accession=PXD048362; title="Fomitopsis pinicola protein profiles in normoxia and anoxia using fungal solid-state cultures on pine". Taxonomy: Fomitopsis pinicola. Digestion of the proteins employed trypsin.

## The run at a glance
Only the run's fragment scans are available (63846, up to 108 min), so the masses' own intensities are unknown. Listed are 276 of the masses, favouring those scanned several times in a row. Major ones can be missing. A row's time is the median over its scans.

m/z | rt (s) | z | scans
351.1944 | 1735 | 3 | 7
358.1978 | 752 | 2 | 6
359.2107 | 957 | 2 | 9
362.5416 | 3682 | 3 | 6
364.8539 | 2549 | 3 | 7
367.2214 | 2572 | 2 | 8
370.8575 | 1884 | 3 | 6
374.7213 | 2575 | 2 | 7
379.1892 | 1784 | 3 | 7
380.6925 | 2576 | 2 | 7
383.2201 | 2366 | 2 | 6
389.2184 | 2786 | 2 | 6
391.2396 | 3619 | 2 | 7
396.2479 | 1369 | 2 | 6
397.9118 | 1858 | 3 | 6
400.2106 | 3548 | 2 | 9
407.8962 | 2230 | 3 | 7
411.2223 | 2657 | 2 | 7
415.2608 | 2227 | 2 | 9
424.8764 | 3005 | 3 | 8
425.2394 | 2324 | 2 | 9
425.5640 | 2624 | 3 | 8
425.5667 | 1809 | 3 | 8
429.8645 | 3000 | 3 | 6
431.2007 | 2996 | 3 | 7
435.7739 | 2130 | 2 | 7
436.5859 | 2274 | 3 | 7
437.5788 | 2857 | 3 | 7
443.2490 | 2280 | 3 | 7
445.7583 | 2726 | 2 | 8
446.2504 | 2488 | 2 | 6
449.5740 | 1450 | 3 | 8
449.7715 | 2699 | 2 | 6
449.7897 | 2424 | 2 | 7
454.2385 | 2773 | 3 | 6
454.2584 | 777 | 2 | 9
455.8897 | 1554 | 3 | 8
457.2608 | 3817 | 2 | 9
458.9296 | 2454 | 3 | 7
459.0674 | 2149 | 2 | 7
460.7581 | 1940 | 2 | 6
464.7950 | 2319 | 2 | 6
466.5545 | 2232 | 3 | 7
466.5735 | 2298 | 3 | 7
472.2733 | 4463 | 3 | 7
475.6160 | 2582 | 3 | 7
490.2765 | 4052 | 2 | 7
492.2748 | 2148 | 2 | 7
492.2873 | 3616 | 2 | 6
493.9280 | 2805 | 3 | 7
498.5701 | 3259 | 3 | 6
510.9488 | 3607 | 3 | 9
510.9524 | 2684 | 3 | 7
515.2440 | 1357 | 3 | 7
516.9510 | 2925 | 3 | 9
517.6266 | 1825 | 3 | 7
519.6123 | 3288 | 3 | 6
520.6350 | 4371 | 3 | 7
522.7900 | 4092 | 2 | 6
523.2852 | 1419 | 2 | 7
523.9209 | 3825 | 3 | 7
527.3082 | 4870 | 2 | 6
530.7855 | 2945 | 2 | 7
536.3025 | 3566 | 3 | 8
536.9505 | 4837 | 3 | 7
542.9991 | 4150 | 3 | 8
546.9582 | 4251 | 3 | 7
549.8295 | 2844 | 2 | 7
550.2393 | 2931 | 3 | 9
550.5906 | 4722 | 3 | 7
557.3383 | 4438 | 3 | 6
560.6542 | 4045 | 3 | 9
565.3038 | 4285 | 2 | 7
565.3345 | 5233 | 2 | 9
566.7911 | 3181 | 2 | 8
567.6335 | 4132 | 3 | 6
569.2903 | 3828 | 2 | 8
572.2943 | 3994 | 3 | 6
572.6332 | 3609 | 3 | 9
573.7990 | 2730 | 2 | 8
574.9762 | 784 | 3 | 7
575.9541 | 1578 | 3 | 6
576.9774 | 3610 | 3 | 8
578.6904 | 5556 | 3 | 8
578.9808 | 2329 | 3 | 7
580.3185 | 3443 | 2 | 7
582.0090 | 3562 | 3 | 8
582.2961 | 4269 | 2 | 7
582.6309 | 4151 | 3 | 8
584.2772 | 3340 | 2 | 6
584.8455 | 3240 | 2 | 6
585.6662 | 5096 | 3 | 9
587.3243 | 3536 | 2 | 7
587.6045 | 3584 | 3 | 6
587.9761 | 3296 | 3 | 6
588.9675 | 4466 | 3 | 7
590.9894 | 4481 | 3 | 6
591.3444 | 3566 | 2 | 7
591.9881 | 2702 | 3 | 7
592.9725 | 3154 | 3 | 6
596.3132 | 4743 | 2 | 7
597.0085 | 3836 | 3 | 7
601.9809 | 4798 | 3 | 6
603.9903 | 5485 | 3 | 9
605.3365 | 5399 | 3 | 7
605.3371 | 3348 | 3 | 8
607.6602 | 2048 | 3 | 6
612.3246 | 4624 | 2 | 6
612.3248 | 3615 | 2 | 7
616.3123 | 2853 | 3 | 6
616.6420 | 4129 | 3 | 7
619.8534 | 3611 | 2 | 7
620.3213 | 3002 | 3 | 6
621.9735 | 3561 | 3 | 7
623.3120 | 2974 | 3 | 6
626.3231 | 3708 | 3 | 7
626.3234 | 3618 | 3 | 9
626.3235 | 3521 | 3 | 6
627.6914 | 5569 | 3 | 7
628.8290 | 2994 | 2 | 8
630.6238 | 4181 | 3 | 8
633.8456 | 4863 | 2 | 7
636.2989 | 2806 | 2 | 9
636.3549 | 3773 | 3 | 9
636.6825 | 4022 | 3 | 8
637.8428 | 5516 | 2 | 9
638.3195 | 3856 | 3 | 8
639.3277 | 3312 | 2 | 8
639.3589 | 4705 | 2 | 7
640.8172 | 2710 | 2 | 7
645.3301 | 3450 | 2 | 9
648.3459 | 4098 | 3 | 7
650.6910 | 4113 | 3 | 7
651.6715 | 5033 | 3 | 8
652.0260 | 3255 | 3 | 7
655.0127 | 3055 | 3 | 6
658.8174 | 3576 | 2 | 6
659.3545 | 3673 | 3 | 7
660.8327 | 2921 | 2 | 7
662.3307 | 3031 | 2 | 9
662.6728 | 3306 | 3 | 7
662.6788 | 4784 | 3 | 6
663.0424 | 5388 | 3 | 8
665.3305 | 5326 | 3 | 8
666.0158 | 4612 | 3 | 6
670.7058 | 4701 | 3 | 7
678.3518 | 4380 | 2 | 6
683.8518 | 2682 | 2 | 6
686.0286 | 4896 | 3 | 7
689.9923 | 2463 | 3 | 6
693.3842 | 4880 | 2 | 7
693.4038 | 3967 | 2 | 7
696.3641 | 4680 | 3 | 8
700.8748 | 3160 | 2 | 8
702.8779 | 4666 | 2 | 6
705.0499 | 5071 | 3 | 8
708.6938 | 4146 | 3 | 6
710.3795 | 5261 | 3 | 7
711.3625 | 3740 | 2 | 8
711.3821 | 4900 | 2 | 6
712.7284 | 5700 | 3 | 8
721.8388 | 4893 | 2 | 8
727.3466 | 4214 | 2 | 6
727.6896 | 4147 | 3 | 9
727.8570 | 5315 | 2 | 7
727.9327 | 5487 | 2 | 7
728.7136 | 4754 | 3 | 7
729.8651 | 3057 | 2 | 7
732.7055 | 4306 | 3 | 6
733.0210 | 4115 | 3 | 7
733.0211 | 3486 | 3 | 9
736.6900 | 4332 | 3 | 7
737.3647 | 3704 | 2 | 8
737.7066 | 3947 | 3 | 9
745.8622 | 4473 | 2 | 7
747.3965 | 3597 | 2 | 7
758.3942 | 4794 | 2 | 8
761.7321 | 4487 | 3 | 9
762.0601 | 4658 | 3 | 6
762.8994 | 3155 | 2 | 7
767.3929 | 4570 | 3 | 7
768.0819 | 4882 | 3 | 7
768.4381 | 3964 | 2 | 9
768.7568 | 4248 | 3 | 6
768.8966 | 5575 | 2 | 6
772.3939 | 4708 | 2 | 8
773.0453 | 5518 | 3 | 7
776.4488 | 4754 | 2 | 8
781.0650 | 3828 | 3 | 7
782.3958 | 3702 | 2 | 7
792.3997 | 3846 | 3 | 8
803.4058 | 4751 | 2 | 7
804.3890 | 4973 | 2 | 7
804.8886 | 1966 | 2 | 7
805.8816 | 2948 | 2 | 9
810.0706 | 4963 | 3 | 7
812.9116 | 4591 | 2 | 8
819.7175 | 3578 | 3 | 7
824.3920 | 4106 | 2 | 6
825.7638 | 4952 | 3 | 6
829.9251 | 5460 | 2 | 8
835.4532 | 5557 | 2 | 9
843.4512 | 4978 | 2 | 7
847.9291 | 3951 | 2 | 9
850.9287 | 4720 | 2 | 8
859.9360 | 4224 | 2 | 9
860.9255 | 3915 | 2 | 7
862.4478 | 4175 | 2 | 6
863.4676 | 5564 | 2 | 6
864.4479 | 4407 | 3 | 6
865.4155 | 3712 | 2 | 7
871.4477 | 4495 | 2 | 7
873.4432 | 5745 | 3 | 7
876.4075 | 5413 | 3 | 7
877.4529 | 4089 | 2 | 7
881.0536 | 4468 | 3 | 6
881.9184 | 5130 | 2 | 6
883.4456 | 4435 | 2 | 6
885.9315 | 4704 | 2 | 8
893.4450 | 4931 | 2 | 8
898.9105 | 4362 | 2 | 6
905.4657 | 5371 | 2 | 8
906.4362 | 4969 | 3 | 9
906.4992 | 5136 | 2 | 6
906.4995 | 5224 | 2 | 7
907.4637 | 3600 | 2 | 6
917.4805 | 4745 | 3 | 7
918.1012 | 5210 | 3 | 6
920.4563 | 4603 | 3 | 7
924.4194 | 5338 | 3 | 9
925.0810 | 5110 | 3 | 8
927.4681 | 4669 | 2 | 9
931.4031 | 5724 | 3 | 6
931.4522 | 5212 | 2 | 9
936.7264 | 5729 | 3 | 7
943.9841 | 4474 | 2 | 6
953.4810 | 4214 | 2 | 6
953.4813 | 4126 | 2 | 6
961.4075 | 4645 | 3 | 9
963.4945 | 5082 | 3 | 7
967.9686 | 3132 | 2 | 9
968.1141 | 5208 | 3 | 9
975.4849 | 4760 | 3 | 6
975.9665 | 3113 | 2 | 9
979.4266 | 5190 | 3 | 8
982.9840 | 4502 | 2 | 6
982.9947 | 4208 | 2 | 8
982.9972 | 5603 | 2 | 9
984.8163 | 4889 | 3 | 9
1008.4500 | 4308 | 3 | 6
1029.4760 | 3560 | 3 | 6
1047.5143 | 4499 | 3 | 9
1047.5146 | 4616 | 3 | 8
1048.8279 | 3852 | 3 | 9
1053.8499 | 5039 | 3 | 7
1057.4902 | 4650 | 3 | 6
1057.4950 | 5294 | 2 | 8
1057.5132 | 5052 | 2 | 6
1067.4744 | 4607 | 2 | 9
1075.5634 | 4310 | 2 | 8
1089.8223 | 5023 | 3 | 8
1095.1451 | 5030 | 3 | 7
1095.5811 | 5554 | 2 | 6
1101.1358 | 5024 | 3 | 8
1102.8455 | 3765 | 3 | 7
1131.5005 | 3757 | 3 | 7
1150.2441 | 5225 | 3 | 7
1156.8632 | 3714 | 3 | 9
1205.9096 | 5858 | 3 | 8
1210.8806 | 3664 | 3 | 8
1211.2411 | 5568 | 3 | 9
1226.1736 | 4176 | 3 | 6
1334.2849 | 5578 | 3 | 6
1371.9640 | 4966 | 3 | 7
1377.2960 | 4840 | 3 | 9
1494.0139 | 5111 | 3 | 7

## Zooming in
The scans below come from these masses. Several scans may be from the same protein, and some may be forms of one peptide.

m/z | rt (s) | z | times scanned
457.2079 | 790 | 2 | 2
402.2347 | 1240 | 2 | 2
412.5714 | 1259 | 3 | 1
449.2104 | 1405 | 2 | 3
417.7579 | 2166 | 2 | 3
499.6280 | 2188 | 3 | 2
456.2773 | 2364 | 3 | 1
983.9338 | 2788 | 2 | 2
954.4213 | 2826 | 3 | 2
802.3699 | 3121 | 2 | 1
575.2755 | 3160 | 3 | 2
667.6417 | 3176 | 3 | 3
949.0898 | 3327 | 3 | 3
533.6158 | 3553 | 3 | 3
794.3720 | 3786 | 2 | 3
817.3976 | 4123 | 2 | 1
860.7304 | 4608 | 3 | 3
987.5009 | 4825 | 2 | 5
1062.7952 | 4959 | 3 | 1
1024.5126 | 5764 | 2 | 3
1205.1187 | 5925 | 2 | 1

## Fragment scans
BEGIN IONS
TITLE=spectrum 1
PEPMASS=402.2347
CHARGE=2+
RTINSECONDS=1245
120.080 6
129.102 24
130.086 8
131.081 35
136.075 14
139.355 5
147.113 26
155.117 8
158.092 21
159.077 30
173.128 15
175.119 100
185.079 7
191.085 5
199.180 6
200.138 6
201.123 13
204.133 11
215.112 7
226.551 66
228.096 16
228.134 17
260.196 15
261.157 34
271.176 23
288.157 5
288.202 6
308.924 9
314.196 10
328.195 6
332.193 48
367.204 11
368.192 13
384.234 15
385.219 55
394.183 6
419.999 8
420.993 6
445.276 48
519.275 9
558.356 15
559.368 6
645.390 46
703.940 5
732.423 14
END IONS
Potential peptides:
- ASSLLAGGK (prob. 99%)
From: Rhamnogalacturonase A/B/Epimerase-like pectate lyase domain-containing protein (FOMPIDRAFT_68535, S8G7F5, Fomitopsis schrenkii)
Ions assigned: y5 = 445.276, y4 = 332.193, y7 = 645.390, a2 = 131.081, y3 = 261.157, b2 = 159.077, y1 = 147.113, y1-H2O = 129.102, y6-NH3²⁺ = 271.176, b3-H2O = 228.096, SL-CO internal = 173.128, y6 = 558.356, y8 = 732.423, SL internal = 201.123, y2 = 204.133, y7-H2O²⁺ = 314.196, y1-NH3 = 130.086, SSL internal = 288.157

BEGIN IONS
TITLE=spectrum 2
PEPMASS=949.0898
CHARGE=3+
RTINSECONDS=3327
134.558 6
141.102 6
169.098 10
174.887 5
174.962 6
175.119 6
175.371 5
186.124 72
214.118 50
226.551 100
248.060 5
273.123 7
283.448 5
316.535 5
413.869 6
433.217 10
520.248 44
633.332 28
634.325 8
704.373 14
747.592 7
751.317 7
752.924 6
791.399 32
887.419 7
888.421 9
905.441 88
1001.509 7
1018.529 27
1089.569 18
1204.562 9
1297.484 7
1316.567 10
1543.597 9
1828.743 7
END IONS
Potential peptides:
- NVMDYGAKGDGTTDDTDAINSAISSGNR (prob. 90%)
From: Rhamnogalacturonase A/B/Epimerase-like pectate lyase domain-containing protein (FOMPIDRAFT_68535, S8G7F5, Fomitopsis schrenkii)
Ions assigned: y9 = 905.441, a2 = 186.124, b2 = 214.118, y5 = 520.248, y8 = 791.399, y6 = 633.332, y10 = 1018.529, y11 = 1089.569, y7 = 704.373, y26²⁺ = 1316.567, y4 = 433.217, y9-NH3 = 888.421, b7 = 751.317, y10-NH3 = 1001.509, y9-H2O = 887.419, y1 = 175.119

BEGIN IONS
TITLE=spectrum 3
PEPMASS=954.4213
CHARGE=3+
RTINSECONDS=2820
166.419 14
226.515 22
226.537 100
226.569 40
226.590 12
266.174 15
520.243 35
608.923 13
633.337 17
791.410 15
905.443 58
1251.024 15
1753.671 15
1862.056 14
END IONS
Compared with scan 2, this peptide measures about 15.99 Da heavier. Shared peaks include scan 2's y5, y6, y8 and y9.
Potential peptides:
- NVM[Oxidation]DYGAKGDGTTDDTDAINSAISSGNR (prob. 60%)
From: Rhamnogalacturonase A/B/Epimerase-like pectate lyase domain-containing protein (FOMPIDRAFT_68535, S8G7F5, Fomitopsis schrenkii), if the peptide is right
Ions assigned: y9 = 905.443, y5 = 520.243, y6 = 633.337, y8 = 791.410

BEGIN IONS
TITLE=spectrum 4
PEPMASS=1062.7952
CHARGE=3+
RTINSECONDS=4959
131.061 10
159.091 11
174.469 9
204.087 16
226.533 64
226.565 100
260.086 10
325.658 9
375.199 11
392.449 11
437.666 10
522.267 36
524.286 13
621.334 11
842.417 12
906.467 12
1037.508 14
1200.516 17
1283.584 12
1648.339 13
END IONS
Potential peptides:
- MSTASDTAHQGLWMENGSGGMMGDLVFNGGK (prob. 60%)
From: Rhamnogalacturonase A/B/Epimerase-like pectate lyase domain-containing protein (FOMPIDRAFT_68535, S8G7F5, Fomitopsis schrenkii), if the peptide is right
Ions assigned: y5 = 522.267, y10 = 1037.508, y9 = 906.467, y4 = 375.199, y6 = 621.334, immonium W = 159.091

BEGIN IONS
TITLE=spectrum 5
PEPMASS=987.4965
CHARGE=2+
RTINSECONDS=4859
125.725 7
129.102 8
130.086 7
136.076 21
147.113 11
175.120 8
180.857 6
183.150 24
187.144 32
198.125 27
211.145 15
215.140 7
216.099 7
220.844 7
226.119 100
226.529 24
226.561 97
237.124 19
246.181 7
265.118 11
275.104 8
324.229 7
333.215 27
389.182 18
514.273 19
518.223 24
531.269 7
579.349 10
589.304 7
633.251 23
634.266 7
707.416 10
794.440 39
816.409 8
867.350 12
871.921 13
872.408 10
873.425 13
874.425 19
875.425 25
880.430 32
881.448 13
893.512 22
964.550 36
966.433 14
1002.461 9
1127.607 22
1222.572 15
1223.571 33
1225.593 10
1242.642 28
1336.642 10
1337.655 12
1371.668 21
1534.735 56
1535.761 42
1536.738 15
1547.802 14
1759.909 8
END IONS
Potential peptides:
- TIPQYEDYAVSQFVSVK (prob. 99%)
From: Rhamnogalacturonase A/B/Epimerase-like pectate lyase domain-containing protein (FOMPIDRAFT_68535, S8G7F5, Fomitopsis schrenkii)
Ions assigned: y13 = 1534.735, y7 = 794.440, y9 = 964.550, y15²⁺ = 880.430, a2 = 187.144, y11 = 1242.642, y3 = 333.215, PQYE internal = 518.223, PQYED internal = 633.251, y8 = 893.512, y10 = 1127.607, y12 = 1371.668, immonium Y = 136.076, PQY internal = 389.182, y15-NH3²⁺ = 871.921, y1 = 147.113, y5 = 579.349, y11-NH3 = 1225.593, y6 = 707.416, y1-H2O = 129.102, y2 = 246.181, y1-NH3 = 130.086, b2 = 215.140

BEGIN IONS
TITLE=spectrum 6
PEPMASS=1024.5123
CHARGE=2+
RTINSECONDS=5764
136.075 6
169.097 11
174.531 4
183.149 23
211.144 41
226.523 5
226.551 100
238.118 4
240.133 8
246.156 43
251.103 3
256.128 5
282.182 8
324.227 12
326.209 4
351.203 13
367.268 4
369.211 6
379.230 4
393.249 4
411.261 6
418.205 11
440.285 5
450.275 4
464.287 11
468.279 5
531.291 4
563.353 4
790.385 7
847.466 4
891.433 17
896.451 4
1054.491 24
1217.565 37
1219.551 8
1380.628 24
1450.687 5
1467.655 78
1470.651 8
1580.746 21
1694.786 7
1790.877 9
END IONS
Potential peptides:
- VSAPLISYYYTQMIGDAR (prob. 99%)
From: Rhamnogalacturonase A/B/Epimerase-like pectate lyase domain-containing protein (FOMPIDRAFT_68535, S8G7F5, Fomitopsis schrenkii)
Ions assigned: y12 = 1467.655, y2 = 246.156, PL internal = 211.144, y10 = 1217.565, y9 = 1054.491, y11 = 1380.628, PL-CO internal = 183.149, y13 = 1580.746, y8 = 891.433, PLI internal = 324.227, y4 = 418.205, b2-H2O = 169.097, y15 = 1790.877, APL internal = 282.182, b3-H2O = 240.133, y7 = 790.385, PLIS internal = 411.261, SAPL internal = 369.211, immonium Y = 136.075, a5 = 440.285, SAP internal = 256.128, b5 = 468.279, SAP-H2O internal = 238.118, b6-H2O = 563.353, y5 = 531.291, b5-H2O = 450.275, SY internal = 251.103

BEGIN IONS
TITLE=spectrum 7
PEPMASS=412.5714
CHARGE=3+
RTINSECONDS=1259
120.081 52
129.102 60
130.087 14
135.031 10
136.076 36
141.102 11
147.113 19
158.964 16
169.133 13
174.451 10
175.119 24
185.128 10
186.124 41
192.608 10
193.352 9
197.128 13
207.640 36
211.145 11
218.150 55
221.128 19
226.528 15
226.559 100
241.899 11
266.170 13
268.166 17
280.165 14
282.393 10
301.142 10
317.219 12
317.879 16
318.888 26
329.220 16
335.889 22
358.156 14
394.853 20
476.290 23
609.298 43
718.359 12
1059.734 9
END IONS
Potential peptides:
- KVTFTGSTPVAK (prob. 99%)
From: Succinate-semialdehyde dehydrogenase (FOMPIDRAFT_1024502, S8FKC8, Fomitopsis schrenkii)
Ions assigned: y1-H2O = 129.102, y2 = 218.150, immonium F = 120.081, y4²⁺ = 207.640, b4 = 476.290, y1 = 147.113, PVA internal = 268.166, b3 = 329.220, b5-H2O²⁺ = 280.165, y1-NH3 = 130.087, y3 = 317.219, b2-NH3 = 211.145

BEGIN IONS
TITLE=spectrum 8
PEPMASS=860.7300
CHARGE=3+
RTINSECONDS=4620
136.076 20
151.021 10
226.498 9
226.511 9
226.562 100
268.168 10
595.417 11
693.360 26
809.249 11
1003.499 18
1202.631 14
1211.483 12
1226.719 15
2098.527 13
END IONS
Potential peptides:
- C[Carbamidomethyl]GDGTC[Carbamidomethyl]ASSTLTPAVVYFPQGTYK (prob. 60%)
From: Rhamnogalacturonase A/B/Epimerase-like pectate lyase domain-containing protein (FOMPIDRAFT_68535, S8G7F5, Fomitopsis schrenkii), if the peptide is right
Ions assigned: y6 = 693.360, immonium Y = 136.076, y8 = 1003.499, b12 = 1211.483, b8 = 809.249, PAV internal = 268.168

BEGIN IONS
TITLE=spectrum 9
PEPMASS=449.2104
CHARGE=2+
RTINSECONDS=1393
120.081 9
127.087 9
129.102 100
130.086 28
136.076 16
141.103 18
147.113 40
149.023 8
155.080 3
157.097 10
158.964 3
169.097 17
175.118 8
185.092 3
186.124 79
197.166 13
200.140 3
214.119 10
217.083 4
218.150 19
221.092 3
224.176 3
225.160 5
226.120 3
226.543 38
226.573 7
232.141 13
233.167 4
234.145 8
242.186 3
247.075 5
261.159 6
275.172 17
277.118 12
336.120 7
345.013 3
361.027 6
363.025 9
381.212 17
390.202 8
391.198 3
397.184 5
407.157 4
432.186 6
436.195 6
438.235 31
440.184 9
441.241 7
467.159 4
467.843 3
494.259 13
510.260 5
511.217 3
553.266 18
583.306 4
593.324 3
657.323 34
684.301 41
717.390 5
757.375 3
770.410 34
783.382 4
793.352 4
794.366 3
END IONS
Potential peptides:
- NVMDYGAK (prob. 99%)
From: Rhamnogalacturonase A/B/Epimerase-like pectate lyase domain-containing protein (FOMPIDRAFT_68535, S8G7F5, Fomitopsis schrenkii)
Ions assigned: y1-H2O = 129.102, a2 = 186.124, y6 = 684.301, y1 = 147.113, y4 = 438.235, y1-NH3 = 130.086, y2 = 218.150, y5 = 553.266, y3 = 275.172, immonium Y = 136.076, b2 = 214.119, DYG internal = 336.120, DYGA internal = 407.157, MDYG internal = 467.159, y2-H2O = 200.140

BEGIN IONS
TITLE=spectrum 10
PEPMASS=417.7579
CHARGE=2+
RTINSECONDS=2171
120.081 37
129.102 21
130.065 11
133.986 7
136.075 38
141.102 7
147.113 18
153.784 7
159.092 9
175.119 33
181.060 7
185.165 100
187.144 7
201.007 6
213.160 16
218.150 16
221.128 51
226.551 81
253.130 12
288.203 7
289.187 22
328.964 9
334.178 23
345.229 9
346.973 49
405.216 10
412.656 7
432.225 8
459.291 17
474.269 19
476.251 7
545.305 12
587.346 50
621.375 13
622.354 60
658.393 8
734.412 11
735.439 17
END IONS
Potential peptides:
- VLYGLAAK (prob. 99%)
From: Succinate-semialdehyde dehydrogenase (FOMPIDRAFT_1024502, S8FKC8, Fomitopsis schrenkii)
Ions assigned: a2 = 185.165, y6 = 622.354, immonium Y = 136.075, LYG internal = 334.178, y3 = 289.187, y1-H2O = 129.102, y1 = 147.113, y5 = 459.291, y7 = 735.439, b2 = 213.160, y2 = 218.150, YGLA internal = 405.216

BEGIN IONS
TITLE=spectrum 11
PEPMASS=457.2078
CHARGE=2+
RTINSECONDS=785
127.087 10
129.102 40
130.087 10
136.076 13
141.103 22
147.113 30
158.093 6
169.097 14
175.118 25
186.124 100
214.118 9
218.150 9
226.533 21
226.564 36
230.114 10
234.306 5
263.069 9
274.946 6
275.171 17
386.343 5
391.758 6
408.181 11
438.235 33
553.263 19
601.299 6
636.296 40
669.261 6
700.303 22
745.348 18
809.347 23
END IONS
Compared with scan 9, the neutral mass is about 15.99 Da heavier. Shared peaks include scan 9's b2, y1, y2, y3, y4 and y5. Moved by the same mass: that scan's y6 to 700.303.
Potential peptides:
- NVM[Oxidation]DYGAK (prob. 99%)
From: Rhamnogalacturonase A/B/Epimerase-like pectate lyase domain-containing protein (FOMPIDRAFT_68535, S8G7F5, Fomitopsis schrenkii)
Ions assigned: a2 = 186.124, y1-H2O = 129.102, y6-CH4SO = 636.296, y4 = 438.235, y1 = 147.113, y6 = 700.303, y5 = 553.263, y3 = 275.171, immonium Y = 136.076, y1-NH3 = 130.087, y2 = 218.150, M[Oxidation]D internal = 263.069, b2 = 214.118

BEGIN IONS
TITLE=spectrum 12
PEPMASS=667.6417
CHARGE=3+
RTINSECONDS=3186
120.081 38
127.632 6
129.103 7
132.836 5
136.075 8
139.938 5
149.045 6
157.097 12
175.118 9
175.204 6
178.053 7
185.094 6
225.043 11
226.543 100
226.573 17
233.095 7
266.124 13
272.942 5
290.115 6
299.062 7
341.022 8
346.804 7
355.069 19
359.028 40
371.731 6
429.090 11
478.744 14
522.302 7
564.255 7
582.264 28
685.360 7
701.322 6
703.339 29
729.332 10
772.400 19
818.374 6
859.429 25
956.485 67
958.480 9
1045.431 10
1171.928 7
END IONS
Potential peptides:
- HQGTSAFNSDPSSYTVFR (prob. 99%)
From: Rhamnogalacturonase A/B/Epimerase-like pectate lyase domain-containing protein (FOMPIDRAFT_68535, S8G7F5, Fomitopsis schrenkii)
Ions assigned: y8 = 956.485, immonium F = 120.081, b6 = 582.264, y7 = 859.429, y6 = 772.400, y8²⁺ = 478.744, b2 = 266.124, b7 = 729.332, b10 = 1045.431, y1 = 175.118, immonium Y = 136.075, y5 = 685.360, b6-H2O = 564.255, y4 = 522.302, y12-H2O²⁺ = 701.322

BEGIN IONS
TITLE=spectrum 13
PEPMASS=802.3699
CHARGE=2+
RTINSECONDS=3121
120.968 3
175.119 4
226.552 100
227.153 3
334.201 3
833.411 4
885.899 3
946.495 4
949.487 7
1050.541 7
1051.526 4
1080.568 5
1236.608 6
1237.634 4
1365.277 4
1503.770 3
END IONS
Potential peptides:
- YGM[Oxidation]WTGNQQFTVR (prob. 90%)
From: Rhamnogalacturonase A/B/Epimerase-like pectate lyase domain-containing protein (FOMPIDRAFT_68535, S8G7F5, Fomitopsis schrenkii)
Ions assigned: y9 = 1050.541, y8 = 949.487, y10 = 1236.608, y1 = 175.119

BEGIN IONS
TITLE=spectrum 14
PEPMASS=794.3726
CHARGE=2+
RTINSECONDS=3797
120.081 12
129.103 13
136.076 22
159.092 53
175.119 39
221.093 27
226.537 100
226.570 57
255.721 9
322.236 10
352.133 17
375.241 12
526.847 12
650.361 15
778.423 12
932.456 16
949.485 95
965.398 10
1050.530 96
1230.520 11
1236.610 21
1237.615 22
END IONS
Relative to scan 13, this peptide measures about 15.99 Da lighter. Shared peaks include scan 13's y1, y8, y9 and y10.
Potential peptides:
- YGMWTGNQQFTVR (prob. 99%)
From: Rhamnogalacturonase A/B/Epimerase-like pectate lyase domain-containing protein (FOMPIDRAFT_68535, S8G7F5, Fomitopsis schrenkii)
Ions assigned: y9 = 1050.530, y8 = 949.485, immonium W = 159.092, y1 = 175.119, b2 = 221.093, immonium Y = 136.076, y10+i = 1237.615, y10 = 1236.610, b3 = 352.133, y8-NH3 = 932.456, y5 = 650.361, y3 = 375.241, immonium F = 120.081, y6 = 778.423

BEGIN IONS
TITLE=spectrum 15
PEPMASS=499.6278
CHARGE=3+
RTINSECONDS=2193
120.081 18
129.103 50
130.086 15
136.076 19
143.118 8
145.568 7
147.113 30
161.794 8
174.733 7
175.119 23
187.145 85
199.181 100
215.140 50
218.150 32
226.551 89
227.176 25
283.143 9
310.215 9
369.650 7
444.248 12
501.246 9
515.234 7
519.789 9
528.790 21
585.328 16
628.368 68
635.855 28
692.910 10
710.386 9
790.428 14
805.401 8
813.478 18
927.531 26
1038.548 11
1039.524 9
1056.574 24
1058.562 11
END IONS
Potential peptides:
- IITLENGKPLAEAK (prob. 99%)
From: Succinate-semialdehyde dehydrogenase (FOMPIDRAFT_1024502, S8FKC8, Fomitopsis schrenkii)
Ions assigned: a2 = 199.181, IT-CO internal = 187.145, y6 = 628.368, y1-H2O = 129.103, IT internal = 215.140, y2 = 218.150, y1 = 147.113, y12²⁺ = 635.855, y9 = 927.531, b2 = 227.176, y10 = 1056.574, y10²⁺ = 528.790, y8 = 813.478, y11²⁺ = 585.328, y1-NH3 = 130.086, y10-H2O = 1038.548, y10-H2O²⁺ = 519.789, b3-H2O = 310.215

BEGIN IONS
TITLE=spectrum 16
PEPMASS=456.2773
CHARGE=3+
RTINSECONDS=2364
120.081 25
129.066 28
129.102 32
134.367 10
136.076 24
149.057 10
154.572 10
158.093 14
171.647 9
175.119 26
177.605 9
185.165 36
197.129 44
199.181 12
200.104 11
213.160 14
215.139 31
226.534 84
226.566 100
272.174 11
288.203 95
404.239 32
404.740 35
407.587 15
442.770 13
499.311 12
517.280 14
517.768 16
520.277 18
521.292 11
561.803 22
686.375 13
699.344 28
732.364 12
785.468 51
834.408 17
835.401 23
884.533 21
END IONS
Potential peptides:
- GAQLLVGGTRLPGK (prob. 90%)
From: Succinate-semialdehyde dehydrogenase (FOMPIDRAFT_1024502, S8FKC8, Fomitopsis schrenkii)
Ions assigned: y8 = 785.468, y1-H2O = 129.102, b2 = 129.066, y9 = 884.533, y9²⁺ = 442.770, y10²⁺ = 499.311

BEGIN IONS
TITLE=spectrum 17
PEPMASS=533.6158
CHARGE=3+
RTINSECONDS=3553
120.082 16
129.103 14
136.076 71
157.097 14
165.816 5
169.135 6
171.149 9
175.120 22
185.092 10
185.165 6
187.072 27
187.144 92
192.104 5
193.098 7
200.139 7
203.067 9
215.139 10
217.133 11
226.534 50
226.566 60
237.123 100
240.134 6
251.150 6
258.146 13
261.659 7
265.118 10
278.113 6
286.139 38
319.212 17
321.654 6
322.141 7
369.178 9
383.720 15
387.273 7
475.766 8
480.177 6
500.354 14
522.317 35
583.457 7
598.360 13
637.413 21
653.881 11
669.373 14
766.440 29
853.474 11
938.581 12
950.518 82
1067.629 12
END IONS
Potential peptides:
- TYGEVVPSPFPHIR (prob. 99%)
From: Succinate-semialdehyde dehydrogenase (FOMPIDRAFT_1024502, S8FKC8, Fomitopsis schrenkii)
Ions assigned: a2 = 237.123, y8 = 950.518, immonium Y = 136.076, GEV internal = 286.139, y4 = 522.317, y6 = 766.440, GE internal = 187.072, y1 = 175.120, immonium F = 120.082, y6²⁺ = 383.720, PS-CO internal = 157.097, y5 = 669.373, y7 = 853.474, PS internal = 185.092, b2 = 265.118, y8²⁺ = 475.766, y4²⁺ = 261.659, b3 = 322.141, HI internal = 251.150

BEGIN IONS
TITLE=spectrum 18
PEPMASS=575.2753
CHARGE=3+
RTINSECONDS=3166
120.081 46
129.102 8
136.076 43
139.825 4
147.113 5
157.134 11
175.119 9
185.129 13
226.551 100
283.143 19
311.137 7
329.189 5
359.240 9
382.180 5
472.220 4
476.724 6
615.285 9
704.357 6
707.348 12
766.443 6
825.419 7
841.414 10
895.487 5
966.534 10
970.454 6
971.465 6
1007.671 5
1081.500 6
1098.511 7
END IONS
Potential peptides:
- FYALMQEHTEDLAR (prob. 99%)
From: Succinate-semialdehyde dehydrogenase (FOMPIDRAFT_1024502, S8FKC8, Fomitopsis schrenkii)
Ions assigned: immonium F = 120.081, immonium Y = 136.076, a2 = 283.143, AL internal = 185.129, y12²⁺ = 707.348, AL-CO internal = 157.134, y7 = 841.414, y10²⁺ = 615.285, y3 = 359.240, y1 = 175.119, y9 = 1098.511, b2 = 311.137, y6 = 704.357, y9-NH3 = 1081.500, y8-H2O²⁺ = 476.724, y8+i = 971.465, y8 = 970.454, b3 = 382.180

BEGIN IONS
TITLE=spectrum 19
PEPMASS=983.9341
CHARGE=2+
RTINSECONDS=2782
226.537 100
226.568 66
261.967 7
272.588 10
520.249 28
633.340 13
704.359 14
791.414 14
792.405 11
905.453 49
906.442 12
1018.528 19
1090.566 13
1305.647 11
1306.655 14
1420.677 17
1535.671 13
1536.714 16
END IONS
Relative to scan 2, this peptide measures about 878.39 Da lighter. Recurring here: that scan's y5, y6, y7, y8, y9 and y10.
Potential peptides:
- GDGTTDDTDAINSAISSGNR (prob. 90%)
From: Rhamnogalacturonase A/B/Epimerase-like pectate lyase domain-containing protein (FOMPIDRAFT_68535, S8G7F5, Fomitopsis schrenkii)
Ions assigned: y9 = 905.453, y5 = 520.249, y10 = 1018.528, y14 = 1420.677, y8 = 791.414, y7 = 704.359, y13+i = 1306.655, y6 = 633.340, y15 = 1535.671, y13 = 1305.647

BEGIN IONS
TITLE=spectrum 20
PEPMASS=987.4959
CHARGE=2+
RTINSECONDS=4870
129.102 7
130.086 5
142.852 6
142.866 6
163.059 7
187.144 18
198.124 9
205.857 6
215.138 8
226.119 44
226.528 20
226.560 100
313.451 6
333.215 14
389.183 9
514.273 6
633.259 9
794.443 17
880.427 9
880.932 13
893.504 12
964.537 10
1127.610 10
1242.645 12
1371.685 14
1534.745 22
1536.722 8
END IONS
Same precursor as scan 5 and at about the same time. The peaks in common include that scan's y7, y8, y9, y10, y11, y12, y13 and y15²⁺.
Potential peptides:
- TIPQYEDYAVSQFVSVK (prob. 99%)
From: Rhamnogalacturonase A/B/Epimerase-like pectate lyase domain-containing protein (FOMPIDRAFT_68535, S8G7F5, Fomitopsis schrenkii)
Ions assigned: y13 = 1534.745, a2 = 187.144, y7 = 794.443, y3 = 333.215, y12 = 1371.685, y15²⁺+i = 880.932, y11 = 1242.645, y8 = 893.504, y10 = 1127.610, y9 = 964.537, y15²⁺ = 880.427, PQY internal = 389.183, b2 = 215.138, y1-H2O = 129.102, y1-NH3 = 130.086

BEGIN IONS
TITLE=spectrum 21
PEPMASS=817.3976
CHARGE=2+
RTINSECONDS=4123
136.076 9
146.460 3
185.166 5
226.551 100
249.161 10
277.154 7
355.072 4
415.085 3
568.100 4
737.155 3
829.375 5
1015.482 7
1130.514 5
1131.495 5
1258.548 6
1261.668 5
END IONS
Potential peptides:
- IYVQDSVYADFASR (prob. 90%)
From: Succinate-semialdehyde dehydrogenase (FOMPIDRAFT_1024502, S8FKC8, Fomitopsis schrenkii)
Ions assigned: a2 = 249.161, immonium Y = 136.076, b2 = 277.154, y9 = 1015.482, y11 = 1258.548, y7 = 829.375, y10 = 1130.514

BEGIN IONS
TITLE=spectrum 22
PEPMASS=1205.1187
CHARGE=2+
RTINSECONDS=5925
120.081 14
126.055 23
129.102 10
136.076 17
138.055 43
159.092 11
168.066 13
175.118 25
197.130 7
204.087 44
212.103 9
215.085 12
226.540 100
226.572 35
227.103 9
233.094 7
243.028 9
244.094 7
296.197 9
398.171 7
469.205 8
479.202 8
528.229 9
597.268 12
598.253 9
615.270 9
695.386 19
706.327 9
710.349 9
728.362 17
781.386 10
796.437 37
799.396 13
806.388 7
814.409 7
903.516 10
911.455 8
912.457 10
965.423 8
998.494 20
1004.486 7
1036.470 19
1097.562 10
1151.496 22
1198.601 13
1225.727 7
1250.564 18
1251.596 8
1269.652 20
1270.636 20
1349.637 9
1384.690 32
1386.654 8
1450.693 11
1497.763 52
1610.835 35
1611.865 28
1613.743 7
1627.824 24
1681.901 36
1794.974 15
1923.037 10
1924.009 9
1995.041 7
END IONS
Potential peptides:
- ADQTAGALAIIDATVSDTPIFYR (prob. 99%)
From: Rhamnogalacturonase A/B/Epimerase-like pectate lyase domain-containing protein (FOMPIDRAFT_68535, S8G7F5, Fomitopsis schrenkii)
Ions assigned: y13 = 1497.763, y6 = 796.437, y15 = 1681.901, y14 = 1610.835, y12 = 1384.690, y1 = 175.118, y8 = 998.494, y11 = 1269.652, y5 = 695.386, immonium Y = 136.076, b8 = 728.362, y16 = 1794.974, immonium F = 120.081, y10 = 1198.601, b9 = 799.396, b7-H2O = 597.268, b9-H2O = 781.386, y18 = 1923.037, y9 = 1097.562, b7 = 615.270, b7-NH3 = 598.253, b8-H2O = 710.349, y7 = 911.455, b5-H2O = 469.205, b4-H2O = 398.171, DQ internal = 244.094

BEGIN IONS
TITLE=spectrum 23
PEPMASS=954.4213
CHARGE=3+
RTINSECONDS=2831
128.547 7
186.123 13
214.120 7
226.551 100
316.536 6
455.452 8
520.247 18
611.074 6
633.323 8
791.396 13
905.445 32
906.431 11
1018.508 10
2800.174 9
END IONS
Compared with scan 2, the neutral mass is about 15.99 Da heavier. Shared peaks include that scan's b2, y5, y6, y8, y9 and y10.
Potential peptides:
- NVM[Oxidation]DYGAKGDGTTDDTDAINSAISSGNR (prob. 60%)
From: Rhamnogalacturonase A/B/Epimerase-like pectate lyase domain-containing protein (FOMPIDRAFT_68535, S8G7F5, Fomitopsis schrenkii), if the peptide is right
Ions assigned: y9 = 905.445, y5 = 520.247, a2 = 186.123, y8 = 791.396, y10 = 1018.508, y6 = 633.323, b2 = 214.120

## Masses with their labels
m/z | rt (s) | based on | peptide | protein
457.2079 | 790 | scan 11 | NVM[Oxidation]DYGAK | Rhamnogalacturonase A/B/Epimerase-like pectate lyase domain-containing protein (S8G7F5)
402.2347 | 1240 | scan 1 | ASSLLAGGK | Rhamnogalacturonase A/B/Epimerase-like pectate lyase domain-containing protein (S8G7F5)
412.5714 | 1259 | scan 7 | KVTFTGSTPVAK | Succinate-semialdehyde dehydrogenase (S8FKC8)
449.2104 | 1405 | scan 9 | NVMDYGAK | Rhamnogalacturonase A/B/Epimerase-like pectate lyase domain-containing protein (S8G7F5)
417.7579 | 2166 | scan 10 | VLYGLAAK | Succinate-semialdehyde dehydrogenase (S8FKC8)
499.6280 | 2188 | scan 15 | IITLENGKPLAEAK | Succinate-semialdehyde dehydrogenase (S8FKC8)
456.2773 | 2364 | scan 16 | GAQLLVGGTRLPGK | Succinate-semialdehyde dehydrogenase (S8FKC8)
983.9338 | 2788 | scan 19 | GDGTTDDTDAINSAISSGNR | Rhamnogalacturonase A/B/Epimerase-like pectate lyase domain-containing protein (S8G7F5)
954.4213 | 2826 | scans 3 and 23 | NVM[Oxidation]DYGAKGDGTTDDTDAINSAISSGNR (uncertain) | Rhamnogalacturonase A/B/Epimerase-like pectate lyase domain-containing protein (S8G7F5), if the peptide is right
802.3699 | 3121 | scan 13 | YGM[Oxidation]WTGNQQFTVR | Rhamnogalacturonase A/B/Epimerase-like pectate lyase domain-containing protein (S8G7F5)
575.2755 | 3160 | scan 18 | FYALMQEHTEDLAR | Succinate-semialdehyde dehydrogenase (S8FKC8)
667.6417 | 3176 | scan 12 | HQGTSAFNSDPSSYTVFR | Rhamnogalacturonase A/B/Epimerase-like pectate lyase domain-containing protein (S8G7F5)
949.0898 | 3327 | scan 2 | NVMDYGAKGDGTTDDTDAINSAISSGNR | Rhamnogalacturonase A/B/Epimerase-like pectate lyase domain-containing protein (S8G7F5)
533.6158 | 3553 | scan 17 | TYGEVVPSPFPHIR | Succinate-semialdehyde dehydrogenase (S8FKC8)
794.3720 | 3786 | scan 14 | YGMWTGNQQFTVR | Rhamnogalacturonase A/B/Epimerase-like pectate lyase domain-containing protein (S8G7F5)
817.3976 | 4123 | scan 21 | IYVQDSVYADFASR | Succinate-semialdehyde dehydrogenase (S8FKC8)
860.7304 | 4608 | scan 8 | C[Carbamidomethyl]GDGTC[Carbamidomethyl]ASSTLTPAVVYFPQGTYK (uncertain) | Rhamnogalacturonase A/B/Epimerase-like pectate lyase domain-containing protein (S8G7F5), if the peptide is right
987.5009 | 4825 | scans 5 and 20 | TIPQYEDYAVSQFVSVK | Rhamnogalacturonase A/B/Epimerase-like pectate lyase domain-containing protein (S8G7F5)
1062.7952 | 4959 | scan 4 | MSTASDTAHQGLWMENGSGGMMGDLVFNGGK (uncertain) | Rhamnogalacturonase A/B/Epimerase-like pectate lyase domain-containing protein (S8G7F5), if the peptide is right
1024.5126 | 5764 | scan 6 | VSAPLISYYYTQMIGDAR | Rhamnogalacturonase A/B/Epimerase-like pectate lyase domain-containing protein (S8G7F5)
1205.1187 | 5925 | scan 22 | ADQTAGALAIIDATVSDTPIFYR | Rhamnogalacturonase A/B/Epimerase-like pectate lyase domain-containing protein (S8G7F5)

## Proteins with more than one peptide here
- Scans 1, 2, 5, 6, 9, 11, 12, 13, 14, 19, 20 and 22: 9 peptides of Rhamnogalacturonase A/B/Epimerase-like pectate lyase domain-containing protein (FOMPIDRAFT_68535, S8G7F5, Fomitopsis schrenkii). These scans cover residues 6-51, 76-93, 202-214, 257-279, 350-358 and 363-379 of its 740 residues. Scans 3, 4, 8 and 23 may belong here too.
- Scans 7, 10, 15, 16, 17, 18 and 21: 7 peptides of Succinate-semialdehyde dehydrogenase (FOMPIDRAFT_1024502, S8FKC8, Fomitopsis schrenkii). These scans cover residues 121-148, 168-181, 272-291, 339-352 and 395-408 of its 526 residues.